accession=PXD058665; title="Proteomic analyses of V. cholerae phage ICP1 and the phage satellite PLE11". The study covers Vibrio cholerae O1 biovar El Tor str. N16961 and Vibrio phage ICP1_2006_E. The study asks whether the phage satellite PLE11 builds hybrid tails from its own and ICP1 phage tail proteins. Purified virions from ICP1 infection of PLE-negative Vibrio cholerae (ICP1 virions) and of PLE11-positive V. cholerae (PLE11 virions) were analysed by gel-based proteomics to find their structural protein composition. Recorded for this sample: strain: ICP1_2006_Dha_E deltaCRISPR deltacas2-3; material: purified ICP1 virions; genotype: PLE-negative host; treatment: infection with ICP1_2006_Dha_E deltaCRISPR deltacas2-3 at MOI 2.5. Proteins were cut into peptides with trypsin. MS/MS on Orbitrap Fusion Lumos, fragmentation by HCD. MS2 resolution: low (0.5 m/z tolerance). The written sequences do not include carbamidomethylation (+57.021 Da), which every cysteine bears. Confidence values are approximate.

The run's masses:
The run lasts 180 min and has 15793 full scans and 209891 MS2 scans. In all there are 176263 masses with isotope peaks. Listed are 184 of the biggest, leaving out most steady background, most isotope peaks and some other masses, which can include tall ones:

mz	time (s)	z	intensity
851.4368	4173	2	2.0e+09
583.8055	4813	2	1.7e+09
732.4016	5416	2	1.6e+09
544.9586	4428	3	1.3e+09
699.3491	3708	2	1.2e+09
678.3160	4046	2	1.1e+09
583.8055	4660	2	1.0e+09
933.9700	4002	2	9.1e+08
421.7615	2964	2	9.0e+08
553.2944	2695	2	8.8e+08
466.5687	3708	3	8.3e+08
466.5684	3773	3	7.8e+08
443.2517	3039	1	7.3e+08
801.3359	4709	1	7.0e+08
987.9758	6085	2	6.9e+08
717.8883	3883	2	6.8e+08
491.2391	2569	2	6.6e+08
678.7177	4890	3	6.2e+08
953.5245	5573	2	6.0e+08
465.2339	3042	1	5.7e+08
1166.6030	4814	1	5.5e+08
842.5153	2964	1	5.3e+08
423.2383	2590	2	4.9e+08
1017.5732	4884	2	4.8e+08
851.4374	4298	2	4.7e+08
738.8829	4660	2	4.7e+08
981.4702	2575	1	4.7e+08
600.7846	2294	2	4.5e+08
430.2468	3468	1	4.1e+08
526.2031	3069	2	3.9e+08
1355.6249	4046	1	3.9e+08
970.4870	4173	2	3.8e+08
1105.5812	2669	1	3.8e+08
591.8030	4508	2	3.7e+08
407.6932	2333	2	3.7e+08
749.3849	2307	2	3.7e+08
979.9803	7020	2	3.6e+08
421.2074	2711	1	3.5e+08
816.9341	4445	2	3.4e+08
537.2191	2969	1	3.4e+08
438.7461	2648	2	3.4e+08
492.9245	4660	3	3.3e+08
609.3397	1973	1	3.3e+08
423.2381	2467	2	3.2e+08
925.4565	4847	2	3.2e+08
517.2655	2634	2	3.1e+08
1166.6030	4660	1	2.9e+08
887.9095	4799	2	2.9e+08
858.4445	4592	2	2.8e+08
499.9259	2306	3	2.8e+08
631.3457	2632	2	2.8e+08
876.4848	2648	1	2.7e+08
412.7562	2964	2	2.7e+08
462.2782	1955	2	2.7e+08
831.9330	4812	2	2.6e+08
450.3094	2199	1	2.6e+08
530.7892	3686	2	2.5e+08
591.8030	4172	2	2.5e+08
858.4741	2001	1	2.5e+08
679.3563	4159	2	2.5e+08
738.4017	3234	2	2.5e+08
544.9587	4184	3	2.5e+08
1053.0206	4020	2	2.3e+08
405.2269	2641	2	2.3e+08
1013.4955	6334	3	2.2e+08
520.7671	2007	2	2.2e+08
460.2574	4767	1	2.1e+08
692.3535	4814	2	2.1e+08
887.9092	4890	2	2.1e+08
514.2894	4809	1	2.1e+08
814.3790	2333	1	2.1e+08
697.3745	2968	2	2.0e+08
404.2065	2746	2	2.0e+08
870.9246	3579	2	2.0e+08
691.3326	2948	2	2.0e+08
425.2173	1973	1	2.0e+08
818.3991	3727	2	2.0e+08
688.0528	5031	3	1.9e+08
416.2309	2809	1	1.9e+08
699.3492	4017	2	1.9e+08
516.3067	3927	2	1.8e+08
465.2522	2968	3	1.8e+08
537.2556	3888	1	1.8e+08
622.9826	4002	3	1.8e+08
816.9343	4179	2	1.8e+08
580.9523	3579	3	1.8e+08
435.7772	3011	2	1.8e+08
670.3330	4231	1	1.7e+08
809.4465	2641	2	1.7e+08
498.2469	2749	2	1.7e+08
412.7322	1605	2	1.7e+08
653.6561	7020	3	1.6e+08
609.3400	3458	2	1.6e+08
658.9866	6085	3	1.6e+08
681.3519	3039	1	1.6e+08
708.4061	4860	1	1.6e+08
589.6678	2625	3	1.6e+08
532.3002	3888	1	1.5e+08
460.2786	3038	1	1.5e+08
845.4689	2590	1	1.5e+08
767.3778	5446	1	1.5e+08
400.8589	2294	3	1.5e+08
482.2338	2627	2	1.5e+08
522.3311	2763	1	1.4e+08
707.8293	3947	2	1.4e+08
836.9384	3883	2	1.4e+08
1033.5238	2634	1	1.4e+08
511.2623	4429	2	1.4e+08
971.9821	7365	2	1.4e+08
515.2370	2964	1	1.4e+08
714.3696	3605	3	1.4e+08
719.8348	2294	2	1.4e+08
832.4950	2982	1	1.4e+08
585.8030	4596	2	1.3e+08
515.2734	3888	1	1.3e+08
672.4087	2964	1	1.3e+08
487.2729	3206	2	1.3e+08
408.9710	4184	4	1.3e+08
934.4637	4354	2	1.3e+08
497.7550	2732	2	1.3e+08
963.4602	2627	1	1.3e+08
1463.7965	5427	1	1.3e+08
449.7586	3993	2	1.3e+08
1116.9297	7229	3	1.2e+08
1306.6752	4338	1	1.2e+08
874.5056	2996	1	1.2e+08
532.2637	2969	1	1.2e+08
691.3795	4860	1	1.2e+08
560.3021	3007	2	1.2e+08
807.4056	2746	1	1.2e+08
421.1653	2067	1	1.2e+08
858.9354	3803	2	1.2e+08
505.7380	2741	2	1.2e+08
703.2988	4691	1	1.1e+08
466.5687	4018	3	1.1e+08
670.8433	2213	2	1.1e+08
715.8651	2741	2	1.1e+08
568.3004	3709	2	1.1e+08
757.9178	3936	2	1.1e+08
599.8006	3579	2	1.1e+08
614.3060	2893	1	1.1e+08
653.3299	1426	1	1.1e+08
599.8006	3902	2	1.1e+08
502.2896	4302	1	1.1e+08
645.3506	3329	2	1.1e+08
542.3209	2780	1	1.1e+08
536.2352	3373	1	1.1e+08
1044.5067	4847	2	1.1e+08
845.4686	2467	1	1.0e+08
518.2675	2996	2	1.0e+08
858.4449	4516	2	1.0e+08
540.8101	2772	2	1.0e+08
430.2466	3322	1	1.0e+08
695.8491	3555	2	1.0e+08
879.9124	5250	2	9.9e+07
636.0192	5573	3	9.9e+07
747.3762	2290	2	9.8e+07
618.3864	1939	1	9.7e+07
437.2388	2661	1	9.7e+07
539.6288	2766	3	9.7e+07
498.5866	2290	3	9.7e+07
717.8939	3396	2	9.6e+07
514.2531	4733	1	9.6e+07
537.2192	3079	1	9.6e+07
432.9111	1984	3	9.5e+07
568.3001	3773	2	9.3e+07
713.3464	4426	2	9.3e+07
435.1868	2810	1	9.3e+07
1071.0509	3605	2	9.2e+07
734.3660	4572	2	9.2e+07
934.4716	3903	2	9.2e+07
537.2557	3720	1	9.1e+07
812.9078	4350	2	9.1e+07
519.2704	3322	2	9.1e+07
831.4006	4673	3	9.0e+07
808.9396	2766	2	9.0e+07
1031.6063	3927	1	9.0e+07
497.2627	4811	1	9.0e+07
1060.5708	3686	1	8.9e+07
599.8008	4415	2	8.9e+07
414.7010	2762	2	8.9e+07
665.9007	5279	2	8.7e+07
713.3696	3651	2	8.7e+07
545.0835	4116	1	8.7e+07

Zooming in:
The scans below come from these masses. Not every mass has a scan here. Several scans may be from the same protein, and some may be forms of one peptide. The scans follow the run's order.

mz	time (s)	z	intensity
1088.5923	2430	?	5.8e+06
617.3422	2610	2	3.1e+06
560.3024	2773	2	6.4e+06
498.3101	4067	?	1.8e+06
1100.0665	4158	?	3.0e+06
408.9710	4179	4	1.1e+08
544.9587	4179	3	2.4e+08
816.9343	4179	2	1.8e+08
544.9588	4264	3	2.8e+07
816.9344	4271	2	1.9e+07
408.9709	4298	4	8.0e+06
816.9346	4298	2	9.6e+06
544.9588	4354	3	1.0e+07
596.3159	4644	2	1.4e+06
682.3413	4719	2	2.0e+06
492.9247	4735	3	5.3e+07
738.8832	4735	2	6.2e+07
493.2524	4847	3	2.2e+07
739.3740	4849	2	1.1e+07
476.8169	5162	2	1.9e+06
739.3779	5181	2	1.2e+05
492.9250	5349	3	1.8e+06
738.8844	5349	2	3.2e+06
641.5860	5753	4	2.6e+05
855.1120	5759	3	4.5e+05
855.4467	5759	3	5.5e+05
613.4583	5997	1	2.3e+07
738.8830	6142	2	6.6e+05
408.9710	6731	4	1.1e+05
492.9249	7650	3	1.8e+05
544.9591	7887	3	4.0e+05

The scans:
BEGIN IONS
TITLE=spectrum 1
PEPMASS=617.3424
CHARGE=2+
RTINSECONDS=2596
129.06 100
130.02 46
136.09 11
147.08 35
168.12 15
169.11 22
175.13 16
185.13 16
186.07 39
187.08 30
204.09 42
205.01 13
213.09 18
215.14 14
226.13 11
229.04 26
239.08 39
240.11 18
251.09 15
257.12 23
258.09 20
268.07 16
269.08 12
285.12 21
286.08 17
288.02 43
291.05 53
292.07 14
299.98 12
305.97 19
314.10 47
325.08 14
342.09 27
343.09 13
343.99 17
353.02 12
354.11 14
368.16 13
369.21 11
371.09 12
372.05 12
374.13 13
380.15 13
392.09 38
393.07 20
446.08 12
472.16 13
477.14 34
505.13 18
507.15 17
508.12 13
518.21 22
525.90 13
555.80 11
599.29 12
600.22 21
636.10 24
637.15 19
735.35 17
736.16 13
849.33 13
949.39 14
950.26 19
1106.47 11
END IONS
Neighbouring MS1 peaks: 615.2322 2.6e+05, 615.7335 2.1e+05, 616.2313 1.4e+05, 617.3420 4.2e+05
Match: KGVTLVEDTSGK (0.99)
Peak identities: 129.06 y1-H2O, 291.05 y3, 204.09 y2, 186.07 b2, 392.09 y4, 147.08 y1, 636.10 y6, 257.12 a3, 169.11 b2-NH3, 285.12 b3, 735.35 y7, 507.15 y5, 268.07 b3-NH3, 168.12 b2-H2O, 949.39 y9, 368.16 b4-H2O or y7++, 374.13 y4-H2O

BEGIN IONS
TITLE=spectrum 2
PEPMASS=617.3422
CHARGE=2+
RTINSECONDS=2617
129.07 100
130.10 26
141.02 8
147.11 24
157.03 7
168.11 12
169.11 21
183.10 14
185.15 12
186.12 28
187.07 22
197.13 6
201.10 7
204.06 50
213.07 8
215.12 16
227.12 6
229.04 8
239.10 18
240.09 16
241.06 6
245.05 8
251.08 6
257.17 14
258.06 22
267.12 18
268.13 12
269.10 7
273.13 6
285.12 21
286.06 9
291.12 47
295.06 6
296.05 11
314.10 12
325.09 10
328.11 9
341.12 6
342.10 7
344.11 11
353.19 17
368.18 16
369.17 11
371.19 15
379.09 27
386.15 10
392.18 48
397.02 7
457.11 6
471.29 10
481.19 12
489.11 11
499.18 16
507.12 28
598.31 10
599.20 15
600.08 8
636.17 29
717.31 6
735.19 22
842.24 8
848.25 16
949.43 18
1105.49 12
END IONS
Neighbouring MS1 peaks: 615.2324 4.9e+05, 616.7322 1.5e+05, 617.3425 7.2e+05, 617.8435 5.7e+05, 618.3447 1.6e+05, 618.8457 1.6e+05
Same precursor as scan 1 and at about the same time. Recurring here: scan 1's y1, y2, y3, y4, y5, y6, y7 and y9.
Match: KGVTLVEDTSGK (0.99)
Peak identities: 129.07 y1-H2O, 204.06 y2, 392.18 y4, 291.12 y3, 636.17 y6, 507.12 y5, 186.12 b2, 147.11 y1, 735.19 y7, 169.11 b2-NH3, 285.12 b3, 949.43 y9, 267.12 b3-H2O, 368.18 b4-H2O, 499.18 b5, 848.25 y8, 257.17 a3, 168.11 b2-H2O, 481.19 b5-H2O, 1105.49 y11, 489.11 y5-H2O, 386.15 b4, 598.31 b6, 471.29 a5, 273.13 y3-H2O, 717.31 y7-H2O

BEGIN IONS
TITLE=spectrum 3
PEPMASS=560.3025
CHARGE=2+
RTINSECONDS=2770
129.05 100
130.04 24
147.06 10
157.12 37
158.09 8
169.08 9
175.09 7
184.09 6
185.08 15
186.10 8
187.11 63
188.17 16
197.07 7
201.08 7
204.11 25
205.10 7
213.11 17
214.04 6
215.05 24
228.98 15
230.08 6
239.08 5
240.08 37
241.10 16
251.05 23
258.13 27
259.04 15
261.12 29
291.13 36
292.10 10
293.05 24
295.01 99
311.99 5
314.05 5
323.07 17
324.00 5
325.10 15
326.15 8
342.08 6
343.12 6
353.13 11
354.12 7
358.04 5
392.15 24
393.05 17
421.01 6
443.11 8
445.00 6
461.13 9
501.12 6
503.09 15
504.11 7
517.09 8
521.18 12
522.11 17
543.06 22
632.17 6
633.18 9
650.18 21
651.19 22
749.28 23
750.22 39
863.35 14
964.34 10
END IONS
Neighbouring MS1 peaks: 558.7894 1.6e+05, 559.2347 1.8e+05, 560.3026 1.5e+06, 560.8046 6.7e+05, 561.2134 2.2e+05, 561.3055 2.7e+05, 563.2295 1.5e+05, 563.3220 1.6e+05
Match: unknown

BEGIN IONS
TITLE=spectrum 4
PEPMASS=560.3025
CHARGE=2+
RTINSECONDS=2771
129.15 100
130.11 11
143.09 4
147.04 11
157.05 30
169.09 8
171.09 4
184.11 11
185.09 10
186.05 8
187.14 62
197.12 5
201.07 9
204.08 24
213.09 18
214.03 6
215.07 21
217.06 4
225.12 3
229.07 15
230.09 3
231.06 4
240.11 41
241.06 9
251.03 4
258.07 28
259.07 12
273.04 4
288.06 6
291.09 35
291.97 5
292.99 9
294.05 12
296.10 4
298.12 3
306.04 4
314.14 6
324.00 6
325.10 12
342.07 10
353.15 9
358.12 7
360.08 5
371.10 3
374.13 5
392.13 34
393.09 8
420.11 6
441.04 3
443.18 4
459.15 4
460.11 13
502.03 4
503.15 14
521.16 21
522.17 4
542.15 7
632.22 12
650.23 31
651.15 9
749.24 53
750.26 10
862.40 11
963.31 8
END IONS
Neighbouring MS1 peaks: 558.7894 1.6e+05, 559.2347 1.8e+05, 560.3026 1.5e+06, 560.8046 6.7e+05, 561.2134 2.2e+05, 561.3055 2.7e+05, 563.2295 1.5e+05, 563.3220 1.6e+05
Match: not identified

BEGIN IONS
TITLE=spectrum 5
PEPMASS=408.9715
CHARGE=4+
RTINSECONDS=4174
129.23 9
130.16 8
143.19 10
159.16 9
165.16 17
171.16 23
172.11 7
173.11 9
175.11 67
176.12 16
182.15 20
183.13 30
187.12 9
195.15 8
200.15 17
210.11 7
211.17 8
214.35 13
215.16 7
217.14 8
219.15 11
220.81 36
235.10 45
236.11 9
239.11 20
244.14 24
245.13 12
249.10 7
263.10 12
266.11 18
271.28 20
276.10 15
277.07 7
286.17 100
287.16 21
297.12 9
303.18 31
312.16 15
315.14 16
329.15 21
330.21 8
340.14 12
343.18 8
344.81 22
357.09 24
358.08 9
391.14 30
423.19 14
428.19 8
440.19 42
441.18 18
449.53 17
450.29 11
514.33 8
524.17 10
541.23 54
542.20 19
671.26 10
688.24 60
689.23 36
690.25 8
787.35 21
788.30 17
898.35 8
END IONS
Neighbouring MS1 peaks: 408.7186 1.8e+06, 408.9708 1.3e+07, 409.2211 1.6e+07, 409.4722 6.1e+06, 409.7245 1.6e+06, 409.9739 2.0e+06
Match: LGDAVDFQVFTHKGV (0.90)
Peak identities: 286.17 b3, 175.11 y2, 688.24 y6, 541.23 y5, 440.19 y4, 220.81 y4++, 303.18 y3, 357.09 b4, 171.16 b2, 344.81 y6++, 787.35 y7, 329.15 a4, 271.28 y5++, 542.20 y5 M+1, 423.19 y4-NH3, 671.26 y6-NH3, 428.19 a5, 898.35 y8-NH3

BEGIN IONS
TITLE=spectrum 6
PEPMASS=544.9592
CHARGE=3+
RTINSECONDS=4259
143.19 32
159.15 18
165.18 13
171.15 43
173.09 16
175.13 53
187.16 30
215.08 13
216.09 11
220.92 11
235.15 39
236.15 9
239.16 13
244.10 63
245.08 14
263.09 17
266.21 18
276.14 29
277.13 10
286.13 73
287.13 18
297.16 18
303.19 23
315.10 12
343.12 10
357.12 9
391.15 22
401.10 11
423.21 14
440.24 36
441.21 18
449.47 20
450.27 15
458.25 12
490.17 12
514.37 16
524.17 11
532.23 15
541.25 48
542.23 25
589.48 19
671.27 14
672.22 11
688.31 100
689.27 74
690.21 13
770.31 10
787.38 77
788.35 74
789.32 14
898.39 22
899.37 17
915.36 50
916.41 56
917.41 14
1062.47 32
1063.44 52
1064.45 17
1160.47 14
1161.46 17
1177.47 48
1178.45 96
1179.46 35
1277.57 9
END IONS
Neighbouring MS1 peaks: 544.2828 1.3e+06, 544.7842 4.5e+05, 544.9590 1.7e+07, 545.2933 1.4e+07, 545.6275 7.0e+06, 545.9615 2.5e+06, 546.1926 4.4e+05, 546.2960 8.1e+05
The same neutral mass as scan 5, in a different charge state. Shared peaks include that scan's b3, b4, y2, y3, y4, y5, y6 and y7.
Match: LGDAVDFQVFTHKGV (0.90)
Peak identities: 688.31 y6, 787.38 y7, 286.13 b3, 175.13 y2, 915.36 y8, 1177.47 y10, 541.25 y5, 171.15 b2, 440.24 y4, 1062.47 y9, 143.19 a2, 303.19 y3, 898.39 y8-NH3, 589.48 y10++, 532.23 y9++, 671.27 y6-NH3, 423.21 y4-NH3, 1160.47 y10-NH3, 458.25 y8++, 357.12 b4

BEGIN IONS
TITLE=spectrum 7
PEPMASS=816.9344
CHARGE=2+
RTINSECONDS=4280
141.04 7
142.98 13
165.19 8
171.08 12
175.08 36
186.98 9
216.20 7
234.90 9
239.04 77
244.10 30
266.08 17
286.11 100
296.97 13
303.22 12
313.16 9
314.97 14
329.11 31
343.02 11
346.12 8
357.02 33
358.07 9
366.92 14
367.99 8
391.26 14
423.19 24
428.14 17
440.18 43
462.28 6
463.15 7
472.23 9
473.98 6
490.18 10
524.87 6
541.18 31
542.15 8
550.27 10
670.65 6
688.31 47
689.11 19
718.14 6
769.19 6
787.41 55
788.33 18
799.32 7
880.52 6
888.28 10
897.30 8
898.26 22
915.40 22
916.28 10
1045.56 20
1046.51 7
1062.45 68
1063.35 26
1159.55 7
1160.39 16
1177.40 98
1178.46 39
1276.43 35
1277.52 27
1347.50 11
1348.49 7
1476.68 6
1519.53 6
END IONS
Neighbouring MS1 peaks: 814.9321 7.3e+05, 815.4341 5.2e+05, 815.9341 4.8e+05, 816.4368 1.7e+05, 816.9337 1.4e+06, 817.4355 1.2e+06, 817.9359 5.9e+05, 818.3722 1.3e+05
Same neutral mass as scan 6, in a different charge state and at about the same time. Recurring here: that scan's y3, y4, y5, y6, y7, y8, y9 and y10.
Match: LGDAVDFQVFTHKGV (0.90)
Peak identities: 286.11 b3, 1177.40 y10, 1062.45 y9, 787.41 y7, 688.31 y6, 440.18 y4, 1178.46 y10 M+1, 175.08 y2, 1276.43 y11, 357.02 b4, 329.11 a4, 541.18 y5, 1277.52 y11 M+1, 1063.35 y9 M+1, 423.19 y4-NH3, 898.26 y8-NH3, 915.40 y8, 1045.56 y9-NH3, 788.33 y7 M+1, 428.14 a5, 1160.39 y10-NH3, 142.98 a2, 303.22 y3, 171.08 b2, 1347.50 y12, 916.28 y8 M+1, 358.07 b4 M+1, 897.30 y8-H2O, 542.15 y5 M+1, 1046.51 y9-NH3 M+1, 1159.55 y10-H2O, 1348.49 y12 M+1, 769.19 y7-H2O, 1519.53 y14, 718.14 b7

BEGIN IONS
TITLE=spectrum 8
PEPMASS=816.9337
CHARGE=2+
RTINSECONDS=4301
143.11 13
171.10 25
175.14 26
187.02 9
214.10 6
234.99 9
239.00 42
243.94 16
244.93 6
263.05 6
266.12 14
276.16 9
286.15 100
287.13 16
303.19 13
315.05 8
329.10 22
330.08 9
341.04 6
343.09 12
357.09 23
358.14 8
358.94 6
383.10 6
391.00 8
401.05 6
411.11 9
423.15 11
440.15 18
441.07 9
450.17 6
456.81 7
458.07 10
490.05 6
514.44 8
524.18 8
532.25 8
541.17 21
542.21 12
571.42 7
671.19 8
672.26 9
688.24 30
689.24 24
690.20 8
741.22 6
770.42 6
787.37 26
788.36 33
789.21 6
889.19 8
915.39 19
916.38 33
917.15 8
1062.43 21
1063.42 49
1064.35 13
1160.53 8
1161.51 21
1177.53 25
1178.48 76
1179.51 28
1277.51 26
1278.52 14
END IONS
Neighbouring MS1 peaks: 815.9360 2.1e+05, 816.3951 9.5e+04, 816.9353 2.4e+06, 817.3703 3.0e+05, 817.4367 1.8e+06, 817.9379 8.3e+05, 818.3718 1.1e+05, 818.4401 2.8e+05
Same precursor as scan 7 and at about the same time. The peaks in common include that scan's y3, y4, y5, y6, y7, y8, y9 and y10.
Match: LGDAVDFQVFTHKGV (0.90)
Peak identities: 286.15 b3, 688.24 y6, 787.37 y7, 175.14 y2, 171.10 b2, 1177.53 y10, 357.09 b4, 329.10 a4, 541.17 y5, 1062.43 y9, 915.39 y8, 440.15 y4, 303.19 y3, 143.11 a2, 423.15 y4-NH3, 1160.53 y10-NH3, 358.14 b4 M+1, 524.18 y5-NH3, 671.19 y6-NH3, 571.42 b6, 770.42 y7-NH3

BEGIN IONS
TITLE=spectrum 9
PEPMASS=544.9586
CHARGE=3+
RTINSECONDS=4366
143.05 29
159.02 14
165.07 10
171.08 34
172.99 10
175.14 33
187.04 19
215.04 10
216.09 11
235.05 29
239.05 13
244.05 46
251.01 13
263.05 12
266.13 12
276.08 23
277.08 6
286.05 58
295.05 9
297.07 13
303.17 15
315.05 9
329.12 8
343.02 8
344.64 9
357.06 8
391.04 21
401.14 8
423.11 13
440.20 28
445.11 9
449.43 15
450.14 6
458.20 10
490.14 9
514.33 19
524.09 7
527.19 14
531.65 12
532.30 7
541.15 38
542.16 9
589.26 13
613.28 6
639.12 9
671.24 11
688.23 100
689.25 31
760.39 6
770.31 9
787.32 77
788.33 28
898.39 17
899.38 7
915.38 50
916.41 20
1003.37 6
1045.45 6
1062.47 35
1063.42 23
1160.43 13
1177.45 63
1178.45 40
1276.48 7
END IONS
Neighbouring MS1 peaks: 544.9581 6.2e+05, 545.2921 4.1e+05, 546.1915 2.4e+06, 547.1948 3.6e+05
Same neutral mass as scan 7, in a different charge state. Shared peaks include that scan's y4, y5, y6, y7, y8, y9, y10 and y11.
Match: LGDAVDFQVFTHKGV (0.90)
Peak identities: 688.23 y6, 787.32 y7, 1177.45 y10, 286.05 b3, 915.38 y8, 1178.45 y10 M+1, 541.15 y5, 1062.47 y9, 171.08 b2, 175.14 y2, 689.25 y6 M+1, 143.05 a2, 788.33 y7 M+1, 440.20 y4, 1063.42 y9 M+1, 916.41 y8 M+1, 898.39 y8-NH3, 303.17 y3, 423.11 y4-NH3, 589.26 y10++, 1160.43 y10-NH3, 531.65 y9++, 671.24 y6-NH3, 458.20 y8++, 770.31 y7-NH3, 542.16 y5 M+1, 639.12 y11++, 344.64 y6++, 357.06 b4, 329.12 a4, 899.38 y8-NH3 M+1, 524.09 y5-NH3, 1276.48 y11, 1045.45 y9-NH3, 760.39 y14++

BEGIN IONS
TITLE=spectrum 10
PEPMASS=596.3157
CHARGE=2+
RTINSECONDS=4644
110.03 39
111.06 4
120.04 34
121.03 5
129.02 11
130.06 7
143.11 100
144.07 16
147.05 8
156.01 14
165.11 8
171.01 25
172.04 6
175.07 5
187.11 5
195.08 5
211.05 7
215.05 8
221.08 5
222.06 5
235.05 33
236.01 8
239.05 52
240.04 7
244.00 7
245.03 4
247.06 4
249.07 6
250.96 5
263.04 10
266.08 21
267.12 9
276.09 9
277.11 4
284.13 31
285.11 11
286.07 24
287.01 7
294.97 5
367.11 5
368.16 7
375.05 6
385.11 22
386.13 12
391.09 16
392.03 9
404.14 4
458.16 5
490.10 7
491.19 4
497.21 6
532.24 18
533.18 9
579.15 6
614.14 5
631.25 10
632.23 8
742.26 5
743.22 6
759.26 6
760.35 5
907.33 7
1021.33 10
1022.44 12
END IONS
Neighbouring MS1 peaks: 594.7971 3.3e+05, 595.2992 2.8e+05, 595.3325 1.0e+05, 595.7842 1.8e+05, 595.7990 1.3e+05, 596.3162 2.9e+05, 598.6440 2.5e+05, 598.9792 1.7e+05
Match: AVDFQVFTHK (0.99)
Peak identities: 143.11 a2, 110.03 H immonium, 120.04 F immonium, 284.13 y2, 171.01 b2, 286.07 b3, 385.11 y3, 266.08 y2-H2O, 532.24 y4, 129.02 y1-H2O, 631.25 y5, 1021.33 y8, 147.05 y1, 368.16 y3-NH3, 759.26 y6, 742.26 y6-NH3, 367.11 y3-H2O

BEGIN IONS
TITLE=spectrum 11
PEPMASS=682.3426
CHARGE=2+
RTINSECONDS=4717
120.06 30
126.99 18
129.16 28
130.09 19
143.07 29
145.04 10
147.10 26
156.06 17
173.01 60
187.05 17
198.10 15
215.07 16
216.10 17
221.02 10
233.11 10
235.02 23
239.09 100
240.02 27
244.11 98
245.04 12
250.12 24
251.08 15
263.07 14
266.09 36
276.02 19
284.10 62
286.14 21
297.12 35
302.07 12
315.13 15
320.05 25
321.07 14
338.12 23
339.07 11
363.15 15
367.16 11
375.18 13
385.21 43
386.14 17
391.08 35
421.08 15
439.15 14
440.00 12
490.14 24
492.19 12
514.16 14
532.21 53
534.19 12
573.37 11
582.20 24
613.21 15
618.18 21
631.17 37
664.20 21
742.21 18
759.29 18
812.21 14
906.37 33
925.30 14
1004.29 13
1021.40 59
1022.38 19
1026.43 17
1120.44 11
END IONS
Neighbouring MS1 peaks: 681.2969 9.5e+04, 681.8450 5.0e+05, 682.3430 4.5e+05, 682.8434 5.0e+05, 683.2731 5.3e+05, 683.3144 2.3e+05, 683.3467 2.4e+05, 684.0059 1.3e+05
Compared with scan 10, this peptide measures about 172.05 Da heavier. Recurring here: that scan's y1, y2, y3, y4, y5, y6 and y8.
Match: GDAVDFQVFTHK (0.99)
Peak identities: 244.11 b3, 284.10 y2, 173.01 b2, 1021.40 y8, 532.21 y4, 385.21 y3, 631.17 y5, 266.09 y2-H2O, 906.37 y7, 120.06 F immonium, 147.10 y1, 1022.38 y8 M+1, 759.29 y6, 216.10 a3, 315.13 a4, 514.16 y4-H2O, 367.16 y3-H2O, 1120.44 y9, 145.04 a2

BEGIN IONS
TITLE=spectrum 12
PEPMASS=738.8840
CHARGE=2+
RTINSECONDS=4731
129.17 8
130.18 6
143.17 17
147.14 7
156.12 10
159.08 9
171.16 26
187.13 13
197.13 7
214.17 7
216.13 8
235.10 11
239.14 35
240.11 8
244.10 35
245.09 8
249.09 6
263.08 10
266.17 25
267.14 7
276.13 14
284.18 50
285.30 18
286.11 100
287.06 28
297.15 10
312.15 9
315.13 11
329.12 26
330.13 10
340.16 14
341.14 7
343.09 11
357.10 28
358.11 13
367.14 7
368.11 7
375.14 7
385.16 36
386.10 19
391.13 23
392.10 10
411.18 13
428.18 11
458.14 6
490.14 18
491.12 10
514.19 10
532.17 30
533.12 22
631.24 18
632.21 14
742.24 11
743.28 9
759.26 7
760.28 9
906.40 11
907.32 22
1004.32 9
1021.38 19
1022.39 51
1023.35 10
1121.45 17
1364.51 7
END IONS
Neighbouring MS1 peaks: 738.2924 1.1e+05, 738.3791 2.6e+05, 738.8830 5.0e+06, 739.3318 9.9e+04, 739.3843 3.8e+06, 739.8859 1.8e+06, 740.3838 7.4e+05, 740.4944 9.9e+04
Compared with scan 11, this peptide measures about 113.08 Da heavier. The peaks in common include scan 11's y1, y2, y3, y4, y5, y6, y7 and y8. Moved by the same mass: scan 11's b2 to 286.11 (b3 here), b3 to 357.10 (b4 here).
Match: LGDAVDFQVFTHK (0.99)
Peak identities: 286.11 b3, 284.18 y2, 385.16 y3, 532.17 y4, 357.10 b4, 171.16 b2, 329.12 a4, 266.17 y2-H2O, 1021.38 y8, 631.24 y5, 143.17 a2, 906.40 y7, 742.24 y6-NH3, 428.18 a5, 514.19 y4-H2O, 129.17 y1-H2O, 147.14 y1, 368.11 y3-NH3, 367.14 y3-H2O, 759.26 y6

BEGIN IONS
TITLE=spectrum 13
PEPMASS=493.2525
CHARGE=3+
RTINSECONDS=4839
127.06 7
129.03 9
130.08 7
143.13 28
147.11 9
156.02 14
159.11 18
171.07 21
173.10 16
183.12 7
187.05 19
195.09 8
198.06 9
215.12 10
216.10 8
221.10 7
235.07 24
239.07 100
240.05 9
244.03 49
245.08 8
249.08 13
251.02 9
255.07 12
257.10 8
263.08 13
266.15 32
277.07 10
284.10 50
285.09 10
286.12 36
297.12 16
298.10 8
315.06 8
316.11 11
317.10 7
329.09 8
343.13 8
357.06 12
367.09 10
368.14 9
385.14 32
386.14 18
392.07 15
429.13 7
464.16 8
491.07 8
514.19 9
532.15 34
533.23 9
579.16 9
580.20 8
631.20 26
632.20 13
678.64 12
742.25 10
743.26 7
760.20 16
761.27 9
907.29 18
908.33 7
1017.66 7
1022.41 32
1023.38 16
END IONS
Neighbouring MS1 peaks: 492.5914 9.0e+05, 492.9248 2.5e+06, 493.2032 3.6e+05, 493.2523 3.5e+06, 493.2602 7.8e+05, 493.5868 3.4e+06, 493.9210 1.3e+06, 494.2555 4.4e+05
Against scan 12, the neutral mass is about 0.98 Da heavier. Shared peaks include that scan's b2, b4, y1, y2, y3, y4 and y5.
Match: LGDAVDFQ[Deamidated]VFTHK (0.95)
Peak identities: 284.10 y2, 286.12 b3 or b6++, 532.15 y4, 385.14 y3, 1022.41 y8, 266.15 y2-H2O, 631.20 y5, 171.07 b2, 907.29 y7, 760.20 y6, 1023.38 y8 M+1, 632.20 y5 M+1, 357.06 b4, 316.11 y5++, 277.07 b6-H2O++, 367.09 y3-H2O, 129.03 y1-H2O, 761.27 y6 M+1, 147.11 y1, 514.19 y4-H2O, 533.23 y4 M+1, 329.09 a4, 908.33 y7 M+1

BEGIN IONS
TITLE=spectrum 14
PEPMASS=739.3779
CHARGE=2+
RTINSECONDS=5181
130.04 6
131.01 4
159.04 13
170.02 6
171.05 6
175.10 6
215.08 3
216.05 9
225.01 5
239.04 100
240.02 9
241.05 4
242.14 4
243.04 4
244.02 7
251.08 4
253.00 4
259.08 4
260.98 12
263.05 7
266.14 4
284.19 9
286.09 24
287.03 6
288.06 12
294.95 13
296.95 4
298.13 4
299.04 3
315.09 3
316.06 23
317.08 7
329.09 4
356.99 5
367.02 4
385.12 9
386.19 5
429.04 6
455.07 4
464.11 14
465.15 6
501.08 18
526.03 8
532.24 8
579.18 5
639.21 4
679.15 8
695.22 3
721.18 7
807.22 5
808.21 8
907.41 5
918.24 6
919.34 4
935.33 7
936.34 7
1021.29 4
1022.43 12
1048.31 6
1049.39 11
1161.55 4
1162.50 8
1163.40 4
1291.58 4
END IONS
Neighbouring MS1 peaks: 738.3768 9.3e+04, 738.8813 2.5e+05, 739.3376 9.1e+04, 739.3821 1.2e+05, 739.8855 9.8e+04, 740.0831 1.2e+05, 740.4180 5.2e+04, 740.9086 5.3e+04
The same neutral mass as scan 13, in a different charge state, but 6 min later. Recurring here: that scan's b2, b4, y2, y3, y4, y7 and y8.
Match: LGDAVDFQ[Deamidated]VFTHK (0.85)
Peak identities: 286.09 b3, 1022.43 y8, 284.19 y2, 385.12 y3, 532.24 y4, 130.04 y1-NH3, 171.05 b2, 907.41 y7, 356.99 b4, 329.09 a4, 266.14 y2-H2O

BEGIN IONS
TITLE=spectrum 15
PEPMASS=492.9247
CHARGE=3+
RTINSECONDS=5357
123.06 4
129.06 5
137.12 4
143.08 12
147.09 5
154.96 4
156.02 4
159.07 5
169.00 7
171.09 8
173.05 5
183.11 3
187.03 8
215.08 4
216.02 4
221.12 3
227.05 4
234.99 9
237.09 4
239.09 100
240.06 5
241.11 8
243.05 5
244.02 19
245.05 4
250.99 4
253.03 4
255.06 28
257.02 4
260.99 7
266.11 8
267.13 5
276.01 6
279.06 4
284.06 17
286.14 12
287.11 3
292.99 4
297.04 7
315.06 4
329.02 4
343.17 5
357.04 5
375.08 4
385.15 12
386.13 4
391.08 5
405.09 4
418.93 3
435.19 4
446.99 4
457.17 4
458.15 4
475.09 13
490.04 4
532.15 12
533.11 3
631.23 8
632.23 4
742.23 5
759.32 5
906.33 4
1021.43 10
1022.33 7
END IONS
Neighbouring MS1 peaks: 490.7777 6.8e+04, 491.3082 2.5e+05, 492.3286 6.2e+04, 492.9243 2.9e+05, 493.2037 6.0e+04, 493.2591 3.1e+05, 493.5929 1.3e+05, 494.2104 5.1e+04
The same neutral mass as scan 12, at another charge, but 10 min later. The peaks in common include that scan's y1, y2, y3, y4, y5, y6, y7 and y8.
Match: LGDAVDFQVFTHK (0.99)
Peak identities: 284.06 y2, 532.15 y4, 385.15 y3, 286.14 b3 or b6++, 143.08 a2, 1021.43 y8, 171.09 b2, 266.11 y2-H2O, 631.23 y5, 1022.33 y8 M+1, 129.06 y1-H2O, 357.04 b4, 147.09 y1, 759.32 y6, 386.13 y3 M+1, 632.23 y5 M+1, 906.33 y7, 533.11 y4 M+1

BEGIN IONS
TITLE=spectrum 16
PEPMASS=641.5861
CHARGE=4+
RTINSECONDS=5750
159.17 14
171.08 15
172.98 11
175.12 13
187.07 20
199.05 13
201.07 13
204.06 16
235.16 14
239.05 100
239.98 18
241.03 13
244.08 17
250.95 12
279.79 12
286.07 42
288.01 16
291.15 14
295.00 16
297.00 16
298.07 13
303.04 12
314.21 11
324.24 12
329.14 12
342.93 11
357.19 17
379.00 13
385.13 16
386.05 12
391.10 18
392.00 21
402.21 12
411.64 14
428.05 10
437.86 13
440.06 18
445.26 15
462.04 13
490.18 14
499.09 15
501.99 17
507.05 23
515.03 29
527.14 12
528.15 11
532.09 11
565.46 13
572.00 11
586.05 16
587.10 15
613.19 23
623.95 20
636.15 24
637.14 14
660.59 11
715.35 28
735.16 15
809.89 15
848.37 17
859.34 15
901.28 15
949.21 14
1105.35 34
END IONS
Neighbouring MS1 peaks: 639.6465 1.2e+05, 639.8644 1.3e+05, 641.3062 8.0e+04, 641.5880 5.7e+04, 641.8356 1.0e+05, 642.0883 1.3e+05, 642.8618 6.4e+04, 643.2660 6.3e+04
Against scan 5, this peptide measures about 930.46 Da heavier. Shared peaks include scan 5's b2, b3 and b4. Moved by the same mass, divided by the ion's charge: that scan's y2 to 1105.35 (y11 here), y6++ to 809.89 (y15++ here).
Match: LGDAVDFQVFTHKGVTLVEDTSGK (0.99)
Peak identities: 286.07 b3, 1105.35 y11, 636.15 y6, 507.05 y5, 392.00 y4, 357.19 b4, 848.37 y8, 204.06 y2, 809.89 y15++, 859.34 y16++, 735.16 y7, 171.08 b2, 949.21 y9, 291.15 y3

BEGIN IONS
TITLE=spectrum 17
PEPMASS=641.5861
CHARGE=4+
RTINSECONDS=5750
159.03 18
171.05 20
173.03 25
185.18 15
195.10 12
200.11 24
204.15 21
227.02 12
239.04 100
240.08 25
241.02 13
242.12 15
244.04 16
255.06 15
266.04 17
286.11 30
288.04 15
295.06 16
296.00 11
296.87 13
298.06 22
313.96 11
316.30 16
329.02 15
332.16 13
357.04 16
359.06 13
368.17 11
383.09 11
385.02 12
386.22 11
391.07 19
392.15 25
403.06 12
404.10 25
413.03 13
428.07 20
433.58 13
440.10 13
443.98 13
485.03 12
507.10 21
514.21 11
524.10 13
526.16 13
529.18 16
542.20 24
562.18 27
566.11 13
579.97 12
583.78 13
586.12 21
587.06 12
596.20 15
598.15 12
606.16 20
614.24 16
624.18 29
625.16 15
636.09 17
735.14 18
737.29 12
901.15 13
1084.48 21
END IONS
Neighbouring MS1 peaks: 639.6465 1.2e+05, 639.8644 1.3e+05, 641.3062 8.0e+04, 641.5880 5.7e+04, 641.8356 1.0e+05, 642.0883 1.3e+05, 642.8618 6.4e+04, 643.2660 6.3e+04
The same precursor as scan 16 and at about the same time. The peaks in common include scan 16's b2, b3, b4, y2, y4, y5, y6 and y7.
Match: LGDAVDFQVFTHKGVTLVEDTSGK (0.90)
Peak identities: 286.11 b3, 392.15 y4, 507.10 y5, 204.15 y2, 171.05 b2, 735.14 y7, 636.09 y6, 357.04 b4

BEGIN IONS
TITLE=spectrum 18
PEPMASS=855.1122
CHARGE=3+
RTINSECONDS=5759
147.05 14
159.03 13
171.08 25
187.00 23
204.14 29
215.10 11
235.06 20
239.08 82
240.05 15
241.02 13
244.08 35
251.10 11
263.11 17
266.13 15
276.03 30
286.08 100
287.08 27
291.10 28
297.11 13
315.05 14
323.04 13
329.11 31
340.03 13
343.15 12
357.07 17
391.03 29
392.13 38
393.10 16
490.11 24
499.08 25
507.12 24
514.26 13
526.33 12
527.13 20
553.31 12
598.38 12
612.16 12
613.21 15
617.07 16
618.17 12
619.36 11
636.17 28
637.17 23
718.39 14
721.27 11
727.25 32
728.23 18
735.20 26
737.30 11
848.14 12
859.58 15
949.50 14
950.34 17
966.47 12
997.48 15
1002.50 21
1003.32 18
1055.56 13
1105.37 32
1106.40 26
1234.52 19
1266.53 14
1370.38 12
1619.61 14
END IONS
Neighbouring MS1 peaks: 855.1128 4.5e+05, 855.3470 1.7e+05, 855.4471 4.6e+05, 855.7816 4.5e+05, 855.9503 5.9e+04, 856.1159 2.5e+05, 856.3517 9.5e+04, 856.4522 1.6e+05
Same neutral mass as scan 16, in a different charge state and at about the same time. The peaks in common include scan 16's y3, y4, y5, y6, y7, y9, y11 and y16++.
Match: LGDAVDFQVFTHKGVTLVEDTSGK (0.99)
Peak identities: 286.08 b3, 392.13 y4, 727.25 y14-H2O++, 1105.37 y11, 329.11 a4, 204.14 y2, 291.10 y3, 636.17 y6, 735.20 y7, 1106.40 y11 M+1, 171.08 b2, 507.12 y5, 490.11 y5-NH3, 187.00 y2-NH3, 357.07 b4, 859.58 y16++, 997.48 y18++, 949.50 y9, 147.05 y1, 553.31 y11++ or b6-H2O, 721.27 b13-NH3++ or b13-H2O++

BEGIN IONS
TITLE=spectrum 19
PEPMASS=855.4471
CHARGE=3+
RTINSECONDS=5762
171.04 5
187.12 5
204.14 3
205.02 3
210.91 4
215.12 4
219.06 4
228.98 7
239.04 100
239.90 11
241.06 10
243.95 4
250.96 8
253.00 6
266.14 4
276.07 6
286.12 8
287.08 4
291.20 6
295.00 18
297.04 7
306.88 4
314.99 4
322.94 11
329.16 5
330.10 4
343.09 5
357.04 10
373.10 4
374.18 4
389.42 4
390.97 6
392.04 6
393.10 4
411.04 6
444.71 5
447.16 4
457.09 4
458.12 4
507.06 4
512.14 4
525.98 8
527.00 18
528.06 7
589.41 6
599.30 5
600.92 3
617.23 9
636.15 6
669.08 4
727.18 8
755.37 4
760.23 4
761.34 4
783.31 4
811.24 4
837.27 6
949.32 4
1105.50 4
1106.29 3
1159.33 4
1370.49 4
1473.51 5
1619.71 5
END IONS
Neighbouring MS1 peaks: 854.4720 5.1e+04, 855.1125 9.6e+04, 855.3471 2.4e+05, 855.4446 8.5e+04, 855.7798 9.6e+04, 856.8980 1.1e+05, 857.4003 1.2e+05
Match: LGDAVDFQVFTHKGVTLVEDTSGK via the M+1 peak (0.90)
Peak identities: 357.04 b4, 617.23 y12++, 286.12 b3, 392.04 y4, 291.20 y3, 636.15 y6, 171.04 b2, 507.06 y5, 949.32 y9, 374.18 y4-H2O, 1105.50 y11, 1370.49 y13, 204.14 y2

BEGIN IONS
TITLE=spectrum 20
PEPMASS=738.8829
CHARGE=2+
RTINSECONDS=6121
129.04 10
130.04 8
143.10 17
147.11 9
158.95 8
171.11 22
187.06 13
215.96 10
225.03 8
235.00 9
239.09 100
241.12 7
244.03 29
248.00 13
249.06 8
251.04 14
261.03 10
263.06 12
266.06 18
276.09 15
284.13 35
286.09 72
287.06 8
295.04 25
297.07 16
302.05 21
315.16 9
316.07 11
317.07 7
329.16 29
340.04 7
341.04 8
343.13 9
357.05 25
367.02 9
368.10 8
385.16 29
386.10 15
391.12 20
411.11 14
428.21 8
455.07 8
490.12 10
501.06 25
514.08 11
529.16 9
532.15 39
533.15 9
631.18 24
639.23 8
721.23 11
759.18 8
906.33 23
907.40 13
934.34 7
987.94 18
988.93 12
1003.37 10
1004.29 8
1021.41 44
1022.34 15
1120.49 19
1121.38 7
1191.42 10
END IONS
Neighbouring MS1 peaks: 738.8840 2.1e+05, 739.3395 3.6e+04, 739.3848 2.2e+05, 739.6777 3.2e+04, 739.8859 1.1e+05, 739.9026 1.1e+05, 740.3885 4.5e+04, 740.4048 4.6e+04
Same neutral mass as scan 15, at another charge, but 13 min later. The peaks in common include that scan's b4, y1, y2, y3, y4, y5, y7 and y8.
Match: LGDAVDFQVFTHK (0.99)
Peak identities: 286.09 b3, 1021.41 y8, 532.15 y4, 284.13 y2, 329.16 a4, 385.16 y3, 357.05 b4, 631.18 y5, 906.33 y7, 171.11 b2, 1120.49 y9, 266.06 y2-H2O, 143.10 a2, 1022.34 y8 M+1, 907.40 y7 M+1, 1191.42 y10, 129.04 y1-H2O, 1003.37 y8-H2O, 533.15 y4 M+1, 147.11 y1, 428.21 a5, 1121.38 y9 M+1, 340.04 b4-NH3

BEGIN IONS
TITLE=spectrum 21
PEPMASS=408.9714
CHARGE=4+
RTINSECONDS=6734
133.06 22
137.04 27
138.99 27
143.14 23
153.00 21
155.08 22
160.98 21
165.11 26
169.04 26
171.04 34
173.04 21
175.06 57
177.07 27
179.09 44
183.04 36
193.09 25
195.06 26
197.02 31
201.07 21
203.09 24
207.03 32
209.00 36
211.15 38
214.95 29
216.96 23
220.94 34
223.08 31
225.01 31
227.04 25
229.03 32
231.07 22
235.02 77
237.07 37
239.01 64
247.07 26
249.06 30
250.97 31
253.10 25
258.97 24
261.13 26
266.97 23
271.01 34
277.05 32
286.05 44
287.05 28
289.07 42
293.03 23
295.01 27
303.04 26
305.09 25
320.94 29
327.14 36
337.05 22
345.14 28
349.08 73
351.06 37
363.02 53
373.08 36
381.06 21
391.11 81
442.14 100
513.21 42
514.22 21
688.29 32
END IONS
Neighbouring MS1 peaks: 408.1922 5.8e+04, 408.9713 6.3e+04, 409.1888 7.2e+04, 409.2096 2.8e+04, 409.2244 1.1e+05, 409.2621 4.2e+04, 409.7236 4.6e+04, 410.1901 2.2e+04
Match: unidentified

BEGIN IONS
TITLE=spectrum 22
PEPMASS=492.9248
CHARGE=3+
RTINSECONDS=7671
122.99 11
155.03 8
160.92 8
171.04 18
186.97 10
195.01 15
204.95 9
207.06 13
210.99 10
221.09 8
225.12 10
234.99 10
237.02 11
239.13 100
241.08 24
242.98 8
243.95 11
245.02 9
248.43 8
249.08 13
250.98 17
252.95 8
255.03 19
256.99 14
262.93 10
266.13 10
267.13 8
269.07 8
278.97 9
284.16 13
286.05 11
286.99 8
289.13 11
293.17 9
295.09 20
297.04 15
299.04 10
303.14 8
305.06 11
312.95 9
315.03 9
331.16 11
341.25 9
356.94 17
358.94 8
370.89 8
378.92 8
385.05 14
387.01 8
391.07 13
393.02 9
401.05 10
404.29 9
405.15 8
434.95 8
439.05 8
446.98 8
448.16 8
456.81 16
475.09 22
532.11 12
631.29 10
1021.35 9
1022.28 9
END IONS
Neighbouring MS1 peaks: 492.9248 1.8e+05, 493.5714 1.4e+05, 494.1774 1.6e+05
Same precursor as scan 15, but 39 min later. The peaks in common include that scan's b2, b4, y2, y3, y4, y5 and y8.
Match: LGDAVDFQVFTHK (0.90)
Peak identities: 171.04 b2, 356.94 b4, 385.05 y3, 284.16 y2, 532.11 y4, 286.05 b3 or b6++, 631.29 y5, 1021.35 y8, 341.25 y8+++

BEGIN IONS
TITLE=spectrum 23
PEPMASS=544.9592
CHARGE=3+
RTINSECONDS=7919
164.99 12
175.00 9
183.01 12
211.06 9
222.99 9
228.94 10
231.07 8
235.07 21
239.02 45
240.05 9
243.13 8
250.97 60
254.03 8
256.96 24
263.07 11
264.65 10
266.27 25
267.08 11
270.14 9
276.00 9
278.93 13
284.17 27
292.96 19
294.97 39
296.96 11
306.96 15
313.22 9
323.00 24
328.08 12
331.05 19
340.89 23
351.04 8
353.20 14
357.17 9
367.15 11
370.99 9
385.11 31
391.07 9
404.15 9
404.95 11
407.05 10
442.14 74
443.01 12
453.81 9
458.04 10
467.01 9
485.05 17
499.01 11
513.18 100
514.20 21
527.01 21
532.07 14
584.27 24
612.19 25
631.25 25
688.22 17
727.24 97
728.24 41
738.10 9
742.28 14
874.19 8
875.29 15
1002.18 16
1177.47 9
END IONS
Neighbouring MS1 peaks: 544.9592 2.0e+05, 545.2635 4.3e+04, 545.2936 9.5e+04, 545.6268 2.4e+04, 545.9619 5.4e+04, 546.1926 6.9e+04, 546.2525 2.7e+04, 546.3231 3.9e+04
Against scan 12, the neutral mass is about 156.10 Da heavier. Shared peaks include that scan's y2, y3, y4 and y5. Shifted by that mass: that scan's b3 to 442.14 (b4 here), b4 to 513.18 (b5 here).
Match: RLGDAVDFQVFTHK (0.99)
Peak identities: 513.18 b5, 727.24 b7, 442.14 b4, 728.24 b7 M+1, 385.11 y3, 284.17 y2, 631.25 y5, 612.19 b6, 584.27 a6, 532.07 y4, 742.28 y6-NH3, 443.01 b4 M+1, 367.15 y3-H2O, 453.81 y7++, 270.14 b2

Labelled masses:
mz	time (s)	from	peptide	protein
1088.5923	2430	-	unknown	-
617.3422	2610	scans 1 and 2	KGVTLVEDTSGK	ORF122
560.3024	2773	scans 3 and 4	unknown	-
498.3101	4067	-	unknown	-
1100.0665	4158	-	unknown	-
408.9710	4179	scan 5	LGDAVDFQVFTHKGV	ORF122
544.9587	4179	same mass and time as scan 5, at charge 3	LGDAVDFQVFTHKGV	ORF122
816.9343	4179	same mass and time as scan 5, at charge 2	LGDAVDFQVFTHKGV	ORF122
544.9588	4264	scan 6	LGDAVDFQVFTHKGV	ORF122
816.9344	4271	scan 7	LGDAVDFQVFTHKGV	ORF122
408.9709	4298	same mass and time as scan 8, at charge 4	LGDAVDFQVFTHKGV	ORF122
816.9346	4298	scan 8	LGDAVDFQVFTHKGV	ORF122
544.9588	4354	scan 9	LGDAVDFQVFTHKGV	ORF122
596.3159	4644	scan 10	AVDFQVFTHK	ORF122
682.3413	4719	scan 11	GDAVDFQVFTHK	ORF122
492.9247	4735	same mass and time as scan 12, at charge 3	LGDAVDFQVFTHK	ORF122
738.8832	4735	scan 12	LGDAVDFQVFTHK	ORF122
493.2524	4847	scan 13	LGDAVDFQ[Deamidated]VFTHK	ORF122
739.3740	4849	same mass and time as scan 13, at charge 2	LGDAVDFQ[Deamidated]VFTHK	ORF122
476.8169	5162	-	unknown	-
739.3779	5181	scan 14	LGDAVDFQ[Deamidated]VFTHK	ORF122
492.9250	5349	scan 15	LGDAVDFQVFTHK	ORF122
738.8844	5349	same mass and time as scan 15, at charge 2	LGDAVDFQVFTHK	ORF122
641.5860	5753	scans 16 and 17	LGDAVDFQVFTHKGVTLVEDTSGK	ORF122
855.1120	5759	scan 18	LGDAVDFQVFTHKGVTLVEDTSGK	ORF122
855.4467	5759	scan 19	LGDAVDFQVFTHKGVTLVEDTSGK via the M+1 peak	ORF122
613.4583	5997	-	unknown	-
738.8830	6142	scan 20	LGDAVDFQVFTHK	ORF122
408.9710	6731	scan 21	unknown	-
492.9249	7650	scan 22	LGDAVDFQVFTHK	ORF122
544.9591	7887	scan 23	RLGDAVDFQVFTHK	ORF122

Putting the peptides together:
- Scans 1, 2, 5, 6, 7, 8, 9, 10, 11, 12, 13, 14, 15, 16, 17, 18, 19, 20, 22 and 23: 7 peptides of Putative major head protein (ORF122, F1D1E5, Vibrio phage ICP1). These scans cover residues 239-263 of its 339 residues.